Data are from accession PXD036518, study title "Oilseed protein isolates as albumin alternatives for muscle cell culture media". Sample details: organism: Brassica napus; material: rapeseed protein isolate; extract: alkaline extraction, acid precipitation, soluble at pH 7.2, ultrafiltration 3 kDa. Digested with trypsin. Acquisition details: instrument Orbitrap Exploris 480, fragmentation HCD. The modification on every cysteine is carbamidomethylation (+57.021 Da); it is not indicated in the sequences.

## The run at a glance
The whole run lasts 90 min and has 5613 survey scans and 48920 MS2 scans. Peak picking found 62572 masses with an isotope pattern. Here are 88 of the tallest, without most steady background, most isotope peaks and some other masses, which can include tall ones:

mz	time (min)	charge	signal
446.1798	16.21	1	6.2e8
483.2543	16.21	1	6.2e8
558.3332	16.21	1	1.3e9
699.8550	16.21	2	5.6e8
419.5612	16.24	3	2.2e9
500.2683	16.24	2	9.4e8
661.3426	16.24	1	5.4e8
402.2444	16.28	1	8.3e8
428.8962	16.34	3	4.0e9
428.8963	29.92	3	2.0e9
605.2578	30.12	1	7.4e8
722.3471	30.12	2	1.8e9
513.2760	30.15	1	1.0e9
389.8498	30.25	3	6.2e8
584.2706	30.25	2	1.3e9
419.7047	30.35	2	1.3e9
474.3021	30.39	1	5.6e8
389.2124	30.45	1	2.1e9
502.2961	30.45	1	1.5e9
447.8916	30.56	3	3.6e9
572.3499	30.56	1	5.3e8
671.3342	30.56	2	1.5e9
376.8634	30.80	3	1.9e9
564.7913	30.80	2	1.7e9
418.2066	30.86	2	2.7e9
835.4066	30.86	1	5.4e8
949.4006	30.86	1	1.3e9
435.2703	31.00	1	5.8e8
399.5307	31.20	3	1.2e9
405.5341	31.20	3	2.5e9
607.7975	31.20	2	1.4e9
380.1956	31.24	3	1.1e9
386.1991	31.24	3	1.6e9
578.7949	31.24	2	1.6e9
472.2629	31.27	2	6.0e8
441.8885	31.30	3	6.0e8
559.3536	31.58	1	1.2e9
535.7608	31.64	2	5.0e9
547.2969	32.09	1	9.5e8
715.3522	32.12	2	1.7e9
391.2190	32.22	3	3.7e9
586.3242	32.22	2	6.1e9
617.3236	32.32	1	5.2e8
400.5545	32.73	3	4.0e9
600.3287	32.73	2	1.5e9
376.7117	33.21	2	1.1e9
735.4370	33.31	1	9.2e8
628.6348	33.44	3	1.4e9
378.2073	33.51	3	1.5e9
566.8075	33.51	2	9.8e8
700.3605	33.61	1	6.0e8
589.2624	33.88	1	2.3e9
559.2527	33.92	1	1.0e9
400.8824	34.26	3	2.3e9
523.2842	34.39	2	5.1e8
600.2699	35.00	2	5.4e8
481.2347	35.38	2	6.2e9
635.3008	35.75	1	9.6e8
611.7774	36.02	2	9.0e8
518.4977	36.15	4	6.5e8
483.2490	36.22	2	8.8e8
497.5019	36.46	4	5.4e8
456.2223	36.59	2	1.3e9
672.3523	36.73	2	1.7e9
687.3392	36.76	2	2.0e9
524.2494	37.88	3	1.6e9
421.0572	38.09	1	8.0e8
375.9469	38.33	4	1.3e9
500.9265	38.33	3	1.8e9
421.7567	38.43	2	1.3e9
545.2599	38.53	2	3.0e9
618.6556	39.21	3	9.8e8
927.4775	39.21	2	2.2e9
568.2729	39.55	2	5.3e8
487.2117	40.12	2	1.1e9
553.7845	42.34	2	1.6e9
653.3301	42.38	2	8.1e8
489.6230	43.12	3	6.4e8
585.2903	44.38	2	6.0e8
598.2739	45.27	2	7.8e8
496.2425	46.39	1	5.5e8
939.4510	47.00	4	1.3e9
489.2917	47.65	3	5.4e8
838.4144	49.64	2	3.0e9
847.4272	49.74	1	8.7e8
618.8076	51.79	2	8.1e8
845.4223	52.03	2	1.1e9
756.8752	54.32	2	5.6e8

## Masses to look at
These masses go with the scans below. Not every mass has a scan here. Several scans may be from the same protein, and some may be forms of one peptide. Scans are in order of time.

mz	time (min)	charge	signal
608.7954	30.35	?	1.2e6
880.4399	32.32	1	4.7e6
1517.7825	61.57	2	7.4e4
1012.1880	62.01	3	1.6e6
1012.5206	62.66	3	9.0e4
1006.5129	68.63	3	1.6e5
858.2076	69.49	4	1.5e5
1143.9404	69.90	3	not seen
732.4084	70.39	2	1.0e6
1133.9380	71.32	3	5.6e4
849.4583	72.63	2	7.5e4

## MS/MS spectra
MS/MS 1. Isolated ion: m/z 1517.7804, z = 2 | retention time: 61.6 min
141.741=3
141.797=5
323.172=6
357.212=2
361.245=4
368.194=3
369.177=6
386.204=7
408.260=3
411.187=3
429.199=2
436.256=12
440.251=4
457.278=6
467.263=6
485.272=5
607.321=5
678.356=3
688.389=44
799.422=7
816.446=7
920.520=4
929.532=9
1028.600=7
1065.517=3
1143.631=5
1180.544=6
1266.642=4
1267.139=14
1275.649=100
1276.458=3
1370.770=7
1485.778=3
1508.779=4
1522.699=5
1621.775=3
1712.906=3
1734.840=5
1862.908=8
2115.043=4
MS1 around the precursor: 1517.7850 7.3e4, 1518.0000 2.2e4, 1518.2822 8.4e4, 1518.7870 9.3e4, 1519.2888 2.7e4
Suggested sequence: QSLGVPPQLGNACNLDNLDVLQPTETIK
Probability: 45%
Not ruled out: QSLGVPPQIGNACNLDNLDVLQPTETIK (45%)
Peaks accounted for (first sequence): int PPQ = 323.172; int SLGV = 357.212; y3+ = 361.245; b4-H2O+ = 368.194; b4-NH3+ = 369.177; b4+ = 386.204; int PTET = 429.199; int PPQL = 436.256; int LQPT = 440.251; a5+ = 457.278; b5-H2O+ = 467.263; b5+ = 485.272; int PPQLGN = 607.321; y6+ = 688.389; y7-NH3+ = 799.422; y7+ = 816.446; b9+ = 920.520; y8+ = 929.532; y9+ = 1028.600; y10+ = 1143.631; y23-H2O++ = 1266.642; y23-NH3++ = 1267.139; y23++ = 1275.649; y13+ = 1485.778; precursor-H2O++ = 1508.779; y15+ = 1712.906; y19+ = 2115.043

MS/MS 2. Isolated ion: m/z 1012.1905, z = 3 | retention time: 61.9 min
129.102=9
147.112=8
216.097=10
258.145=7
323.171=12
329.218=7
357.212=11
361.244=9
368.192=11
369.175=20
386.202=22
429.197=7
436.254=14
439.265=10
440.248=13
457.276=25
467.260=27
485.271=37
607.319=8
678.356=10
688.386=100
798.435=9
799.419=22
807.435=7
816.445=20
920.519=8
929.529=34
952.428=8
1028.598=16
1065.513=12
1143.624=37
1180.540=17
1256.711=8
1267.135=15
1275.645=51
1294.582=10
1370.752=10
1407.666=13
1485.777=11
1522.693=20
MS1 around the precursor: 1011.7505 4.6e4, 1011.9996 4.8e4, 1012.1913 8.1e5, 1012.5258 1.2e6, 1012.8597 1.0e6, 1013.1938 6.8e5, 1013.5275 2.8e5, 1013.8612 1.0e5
Suggested sequence: QSLGVPPQLGNACNLDNLDVLQPTETIK
Probability: 50%
Not ruled out: QSLGVPPQIGNACNLDNLDVLQPTETIK (50%)
Peaks accounted for (first sequence): y1-H2O+ = 129.102; y1+ = 147.112; b2+ = 216.097; int SLG = 258.145; int PPQ = 323.171; int SLGV = 357.212; y3+ = 361.244; b4-H2O+ = 368.192; b4-NH3+ = 369.175; b4+ = 386.202; int PTET = 429.197; int PPQL = 436.254; int LQPT = 440.248; a5+ = 457.276; b5-H2O+ = 467.260; b5+ = 485.271; int PPQLGN = 607.319; y6+ = 688.386; y7-H2O+ = 798.435; y7-NH3+ = 799.419; b8+ = 807.435; y7+ = 816.445; b9+ = 920.519; y8+ = 929.529; y9+ = 1028.598; y10+ = 1143.624; y11+ = 1256.711; y23-NH3++ = 1267.135; y23++ = 1275.645; y12+ = 1370.752; y13+ = 1485.777

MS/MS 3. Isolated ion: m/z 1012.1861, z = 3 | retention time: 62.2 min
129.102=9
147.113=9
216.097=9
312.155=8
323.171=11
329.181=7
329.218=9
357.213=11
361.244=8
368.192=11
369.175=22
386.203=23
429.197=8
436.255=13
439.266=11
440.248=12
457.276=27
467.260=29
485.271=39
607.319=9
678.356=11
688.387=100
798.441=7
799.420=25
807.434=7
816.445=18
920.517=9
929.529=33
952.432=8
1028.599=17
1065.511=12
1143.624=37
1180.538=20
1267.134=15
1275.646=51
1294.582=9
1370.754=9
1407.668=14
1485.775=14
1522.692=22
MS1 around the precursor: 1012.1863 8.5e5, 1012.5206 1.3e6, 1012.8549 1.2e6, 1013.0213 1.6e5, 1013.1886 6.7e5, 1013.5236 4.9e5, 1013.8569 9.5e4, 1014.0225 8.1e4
Suggested sequence: QSLGVPPQLGNACNLDNLDVLQPTETIK
Probability: 50%
Not ruled out: QSLGVPPQIGNACNLDNLDVLQPTETIK (50%)
Peaks accounted for (first sequence): y1-H2O+ = 129.102; y1+ = 147.113; b2+ = 216.097; b3-NH3+ = 312.155; int PPQ = 323.171; b3+ = 329.181; int SLGV = 357.213; y3+ = 361.244; b4-H2O+ = 368.192; b4-NH3+ = 369.175; b4+ = 386.203; int PTET = 429.197; int PPQL = 436.255; int LQPT = 440.248; a5+ = 457.276; b5-H2O+ = 467.260; b5+ = 485.271; int PPQLGN = 607.319; y6+ = 688.387; y7-H2O+ = 798.441; y7-NH3+ = 799.420; b8+ = 807.434; y7+ = 816.445; b9+ = 920.517; y8+ = 929.529; y9+ = 1028.599; y10+ = 1143.624; y23-NH3++ = 1267.134; y23++ = 1275.646; y12+ = 1370.754; y13+ = 1485.775

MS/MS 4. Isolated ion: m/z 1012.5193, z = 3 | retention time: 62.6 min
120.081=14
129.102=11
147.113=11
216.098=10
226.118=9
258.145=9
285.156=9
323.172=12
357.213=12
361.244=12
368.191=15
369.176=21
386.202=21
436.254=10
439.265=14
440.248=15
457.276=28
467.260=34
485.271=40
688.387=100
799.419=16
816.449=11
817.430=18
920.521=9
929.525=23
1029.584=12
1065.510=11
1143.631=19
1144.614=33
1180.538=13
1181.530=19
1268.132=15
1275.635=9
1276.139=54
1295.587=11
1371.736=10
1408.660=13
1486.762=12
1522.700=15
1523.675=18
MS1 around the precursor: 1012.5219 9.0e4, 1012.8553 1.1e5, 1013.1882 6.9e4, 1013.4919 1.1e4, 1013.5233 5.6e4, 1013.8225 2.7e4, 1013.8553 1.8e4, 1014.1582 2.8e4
Suggested sequence: QSLGVPPQLGNACNLDN[+0.9840]LDVLQPTETIK
Probability: 40%
Not ruled out: QSLGVPPQIGNACNLDN[+0.9840]LDVLQPTETIK (40%)
Peaks accounted for (first sequence): y1-H2O+ = 129.102; y1+ = 147.113; b2+ = 216.098; int PQ = 226.118; int SLG = 258.145; int LGN = 285.156; int PPQ = 323.172; int SLGV = 357.213; y3+ = 361.244; b4-H2O+ = 368.191; b4-NH3+ = 369.176; b4+ = 386.202; int PPQL = 436.254; int LQPT = 440.248; a5+ = 457.276; b5-H2O+ = 467.260; b5+ = 485.271; y6+ = 688.387; y7-NH3+ = 799.419; y7+ = 816.449; b9+ = 920.521; y8+ = 929.525; y10+ = 1143.631; b12-H2O+ = 1144.614; y23++ = 1276.139; y12+ = 1371.736; y13+ = 1486.762

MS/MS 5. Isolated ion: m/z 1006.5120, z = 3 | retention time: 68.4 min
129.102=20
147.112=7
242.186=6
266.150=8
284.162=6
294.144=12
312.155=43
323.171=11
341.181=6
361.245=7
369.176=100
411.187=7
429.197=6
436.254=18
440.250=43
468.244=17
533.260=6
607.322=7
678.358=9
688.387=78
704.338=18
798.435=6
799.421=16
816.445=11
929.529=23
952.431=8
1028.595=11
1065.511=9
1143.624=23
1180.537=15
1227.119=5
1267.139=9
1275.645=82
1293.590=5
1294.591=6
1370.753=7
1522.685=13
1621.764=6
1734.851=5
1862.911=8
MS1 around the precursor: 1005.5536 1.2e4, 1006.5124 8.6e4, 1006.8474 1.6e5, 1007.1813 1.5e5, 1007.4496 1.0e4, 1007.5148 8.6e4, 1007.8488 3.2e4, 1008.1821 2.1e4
Suggested sequence: [-17.0265]-QSLGVPPQLGNACNLDNLDVLQPTETIK
Probability: 45%
Not ruled out: [-17.0265]-QSLGVPPQIGNACNLDNLDVLQPTETIK (45%)
Peaks accounted for (first sequence): y1-H2O+ = 129.102; y1+ = 147.112; y2-H2O+ = 242.186; a3+ = 284.162; b3-H2O+ = 294.144; b3+ = 312.155; int PPQ = 323.171; a4+ = 341.181; y3+ = 361.245; b4+ = 369.176; int PTET = 429.197; int PPQL = 436.254; a5+ = 440.250; b5+ = 468.244; int PPQLGN = 607.322; y6+ = 688.387; y7-H2O+ = 798.435; y7-NH3+ = 799.421; y7+ = 816.445; y8+ = 929.529; y9+ = 1028.595; y10+ = 1143.624; y22++ = 1227.119; y23-NH3++ = 1267.139; y23++ = 1275.645; y12+ = 1370.753

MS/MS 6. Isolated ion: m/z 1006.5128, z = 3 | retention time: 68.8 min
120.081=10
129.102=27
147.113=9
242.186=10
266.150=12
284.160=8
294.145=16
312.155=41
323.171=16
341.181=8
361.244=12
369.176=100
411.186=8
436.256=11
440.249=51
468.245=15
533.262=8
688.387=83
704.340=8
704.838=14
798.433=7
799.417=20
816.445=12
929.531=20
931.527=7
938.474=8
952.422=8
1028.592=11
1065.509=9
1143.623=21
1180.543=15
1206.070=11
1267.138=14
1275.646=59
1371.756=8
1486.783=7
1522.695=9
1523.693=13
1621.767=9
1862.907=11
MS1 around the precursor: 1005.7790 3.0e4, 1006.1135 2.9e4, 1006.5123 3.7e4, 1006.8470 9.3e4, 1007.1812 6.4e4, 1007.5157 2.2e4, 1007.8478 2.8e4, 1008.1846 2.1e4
Suggested sequence: Q[-17.0265]SLGVPPQLGNACNLDNLDVLQPTETIK
Probability: 20%
Not ruled out: Q[-17.0265]SLGVPPQIGNACNLDNLDVLQPTETIK (20%)
Peaks accounted for (first sequence): y1-H2O+ = 129.102; y1+ = 147.113; y2-H2O+ = 242.186; a3+ = 284.160; b3-H2O+ = 294.145; b3+ = 312.155; int PPQ = 323.171; a4+ = 341.181; y3+ = 361.244; b4+ = 369.176; int PPQL = 436.256; a5+ = 440.249; b5+ = 468.245; y6+ = 688.387; y7-H2O+ = 798.433; y7-NH3+ = 799.417; y7+ = 816.445; y8+ = 929.531; y9+ = 1028.592; y10+ = 1143.623; y23-NH3++ = 1267.138; y23++ = 1275.646

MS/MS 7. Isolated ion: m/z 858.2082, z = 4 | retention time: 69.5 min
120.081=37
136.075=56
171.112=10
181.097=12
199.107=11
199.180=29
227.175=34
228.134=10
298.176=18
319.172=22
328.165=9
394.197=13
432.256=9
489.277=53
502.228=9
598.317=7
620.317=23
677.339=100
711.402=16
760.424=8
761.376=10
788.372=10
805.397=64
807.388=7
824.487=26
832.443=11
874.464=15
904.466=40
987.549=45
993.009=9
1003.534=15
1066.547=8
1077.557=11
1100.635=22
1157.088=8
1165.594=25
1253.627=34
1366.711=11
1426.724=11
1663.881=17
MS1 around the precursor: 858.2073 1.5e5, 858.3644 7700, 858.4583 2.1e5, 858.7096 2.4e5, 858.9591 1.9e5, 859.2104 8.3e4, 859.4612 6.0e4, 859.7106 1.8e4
Suggested sequence: LIIEQGGLYLPTFFSSPK[+72.0211]ISYVVQGMGISGR
Probability: 75%
Peaks accounted for: imm(F) = 120.081; imm(Y) = 136.075; int GL = 171.112; int PT-H2O = 181.097; int PT = 199.107; a2+ = 199.180; b2+ = 227.175; int VQ = 228.134; int PK[+72.0211] = 298.176; y3+ = 319.172; y8-H2O++ = 394.197; y4+ = 432.256; y5+ = 489.277; y6+ = 620.317; y7+ = 677.339; b7+ = 711.402; int PK[+72.0211]ISYV = 760.424; y8-NH3+ = 788.372; y8+ = 805.397; b8+ = 824.487; y15++ = 832.443; y9+ = 904.466; b9+ = 987.549; y18++ = 993.009; y10+ = 1003.534; y19++ = 1066.547; b10+ = 1100.635; y21-NH3++ = 1157.088; y21++ = 1165.594; y12+ = 1253.627; y13+ = 1366.711; y15+ = 1663.881

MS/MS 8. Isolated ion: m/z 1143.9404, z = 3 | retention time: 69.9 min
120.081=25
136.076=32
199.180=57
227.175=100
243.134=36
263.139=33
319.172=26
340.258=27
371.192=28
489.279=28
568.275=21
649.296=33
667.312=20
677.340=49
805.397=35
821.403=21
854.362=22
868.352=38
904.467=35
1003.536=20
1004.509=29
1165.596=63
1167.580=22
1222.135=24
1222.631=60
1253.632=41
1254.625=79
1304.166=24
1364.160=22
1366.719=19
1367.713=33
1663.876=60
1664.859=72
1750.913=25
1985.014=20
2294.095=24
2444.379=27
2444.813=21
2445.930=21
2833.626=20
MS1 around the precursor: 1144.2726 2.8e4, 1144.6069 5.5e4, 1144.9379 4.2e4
Suggested sequence: LIIEQGGLYLPTFFSSPK[+72.0211]ISYVVQGMGISGR
Probability: 55%
Peaks accounted for: imm(F) = 120.081; imm(Y) = 136.076; a2+ = 199.180; b2+ = 227.175; int IE = 243.134; int YV = 263.139; y3+ = 319.172; b3+ = 340.258; int IEQ = 371.192; y5+ = 489.279; int PTFFSS = 667.312; y7+ = 677.340; y8+ = 805.397; y9+ = 904.467; y10+ = 1003.536; y21++ = 1165.596; y22++ = 1222.135; y22++ isotope = 1222.631; y12+ = 1253.632; y13+ = 1366.719; y15+ = 1663.876; y16+ = 1750.913; y18+ = 1985.014

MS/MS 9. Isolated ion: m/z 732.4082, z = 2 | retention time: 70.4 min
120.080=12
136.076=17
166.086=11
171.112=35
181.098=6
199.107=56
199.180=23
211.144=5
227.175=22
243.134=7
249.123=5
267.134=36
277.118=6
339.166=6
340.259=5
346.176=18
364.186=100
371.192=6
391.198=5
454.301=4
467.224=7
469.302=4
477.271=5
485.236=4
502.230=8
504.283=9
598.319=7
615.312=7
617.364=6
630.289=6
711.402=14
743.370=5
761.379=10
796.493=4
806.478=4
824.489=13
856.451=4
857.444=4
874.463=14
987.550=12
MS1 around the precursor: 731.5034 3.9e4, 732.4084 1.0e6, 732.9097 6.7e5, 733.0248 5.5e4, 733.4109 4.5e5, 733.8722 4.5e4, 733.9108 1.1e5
Suggested sequence: LIIEQGGLYLPTF
Probability: 99%
Peaks accounted for: imm(F) = 120.080; imm(Y) = 136.076; y1+ = 166.086; int GL = 171.112; int PT-H2O = 181.098; int PT = 199.107; a2+ = 199.180; int LP = 211.144; b2+ = 227.175; int IE = 243.134; y2-H2O+ = 249.123; y2+ = 267.134; b3+ = 340.259; y3-H2O+ = 346.176; y3+ = 364.186; int IEQ = 371.192; int GGLY = 391.198; b4+ = 469.302; y4+ = 477.271; b7+ = 711.402; a8+ = 796.493; b8-H2O+ = 806.478; b8+ = 824.489; b9+ = 987.550

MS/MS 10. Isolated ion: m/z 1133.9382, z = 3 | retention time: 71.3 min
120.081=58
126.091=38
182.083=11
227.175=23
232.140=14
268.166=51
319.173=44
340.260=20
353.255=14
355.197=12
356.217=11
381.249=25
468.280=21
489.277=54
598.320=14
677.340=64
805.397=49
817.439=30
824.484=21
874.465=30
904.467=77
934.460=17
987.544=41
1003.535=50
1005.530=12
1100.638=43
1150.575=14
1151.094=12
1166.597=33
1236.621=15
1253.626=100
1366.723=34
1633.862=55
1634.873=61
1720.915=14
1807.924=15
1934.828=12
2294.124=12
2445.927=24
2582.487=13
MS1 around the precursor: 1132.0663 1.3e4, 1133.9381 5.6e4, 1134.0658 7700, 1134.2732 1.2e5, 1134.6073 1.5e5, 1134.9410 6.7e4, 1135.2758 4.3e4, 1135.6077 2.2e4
Relative to scan 9, this peptide measures about 1935.99 Da heavier. Recurring here: scan 9's b2+, b3+, b8+ and b9+.
Suggested sequence: LIIEQGGLYLPTFFSSPK[+42.0106]ISYVVQGMGISGR
Probability: 90%
Peaks accounted for: imm(F) = 120.081; imm(K(ac)-NH3) = 126.091; b2+ = 227.175; y2+ = 232.140; int PK[+42.0106] = 268.166; y3+ = 319.173; b3+ = 340.260; int SPK[+42.0106] = 355.197; int IIE = 356.217; int PK[+42.0106]I = 381.249; int SPK[+42.0106]I = 468.280; y5+ = 489.277; y7+ = 677.340; y8+ = 805.397; y15++ = 817.439; b8+ = 824.484; y9+ = 904.467; b9+ = 987.544; y10+ = 1003.535; b10+ = 1100.638; y21++ = 1150.575; y11+ = 1166.597; y12-NH3+ = 1236.621; y12+ = 1253.626; y13+ = 1366.723; y15+ = 1633.862; y30-H2O++ = 1634.873; y16+ = 1720.915; y17+ = 1807.924

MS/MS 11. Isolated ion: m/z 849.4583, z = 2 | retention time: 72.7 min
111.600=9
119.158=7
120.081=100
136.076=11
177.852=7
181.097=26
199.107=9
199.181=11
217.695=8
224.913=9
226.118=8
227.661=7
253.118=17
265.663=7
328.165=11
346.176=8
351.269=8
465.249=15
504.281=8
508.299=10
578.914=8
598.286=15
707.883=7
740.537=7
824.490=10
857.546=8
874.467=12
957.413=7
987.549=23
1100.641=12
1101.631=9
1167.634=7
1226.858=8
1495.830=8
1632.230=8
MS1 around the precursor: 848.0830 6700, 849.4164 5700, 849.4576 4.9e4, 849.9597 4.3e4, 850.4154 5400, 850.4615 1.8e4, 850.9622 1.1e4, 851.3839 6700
Relative to scan 9, this peptide measures about 234.10 Da heavier. Recurring here: that scan's b8+ and b9+. Shifted by that mass: that scan's y3+ to 598.286 (y5+ here).
Suggested sequence: LIIEQGGLYLPTFFS
Probability: 80%
Peaks accounted for: imm(F) = 120.081; imm(Y) = 136.076; int PT-H2O = 181.097; int PT = 199.107; a2+ = 199.181; y2+ = 253.118; int PTF-H2O = 328.165; int PTF = 346.176; y5+ = 598.286; b8+ = 824.490; b9+ = 987.549; b10+ = 1100.641

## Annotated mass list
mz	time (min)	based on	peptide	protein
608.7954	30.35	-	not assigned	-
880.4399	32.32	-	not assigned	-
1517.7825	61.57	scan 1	QSLGVPPQLGNACNLDNLDVLQPTETIK (I or L uncertain)	CRU1
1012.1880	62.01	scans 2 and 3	QSLGVPPQLGNACNLDNLDVLQPTETIK (I or L uncertain)	CRU1
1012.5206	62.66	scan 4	QSLGVPPQLGNACNLDN[+0.9840]LDVLQPTETIK (only a guess)	CRU1, if the peptide is right
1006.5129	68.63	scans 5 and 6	[-17.0265]-QSLGVPPQLGNACNLDNLDVLQPTETIK (I or L uncertain)	CRU1
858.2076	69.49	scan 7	LIIEQGGLYLPTFFSSPK[+72.0211]ISYVVQGMGISGR (uncertain)	a variant or close relative of CRU1, if the peptide is right
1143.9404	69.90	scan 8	LIIEQGGLYLPTFFSSPK[+72.0211]ISYVVQGMGISGR (uncertain)	a variant or close relative of CRU1, if the peptide is right
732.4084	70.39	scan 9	LIIEQGGLYLPTF	a variant or close relative of CRU1
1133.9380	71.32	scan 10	LIIEQGGLYLPTFFSSPK[+42.0106]ISYVVQGMGISGR	a variant or close relative of CRU1
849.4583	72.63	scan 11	LIIEQGGLYLPTFFS (uncertain)	a variant or close relative of CRU1, if the peptide is right

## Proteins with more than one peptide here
- Scans 1, 2, 3, 5, 9 and 10: 3 peptides of Cruciferin CRU1 (CRU1, P33525) or of its close relatives. Scans 4, 6, 7, 8 and 11 may belong here too.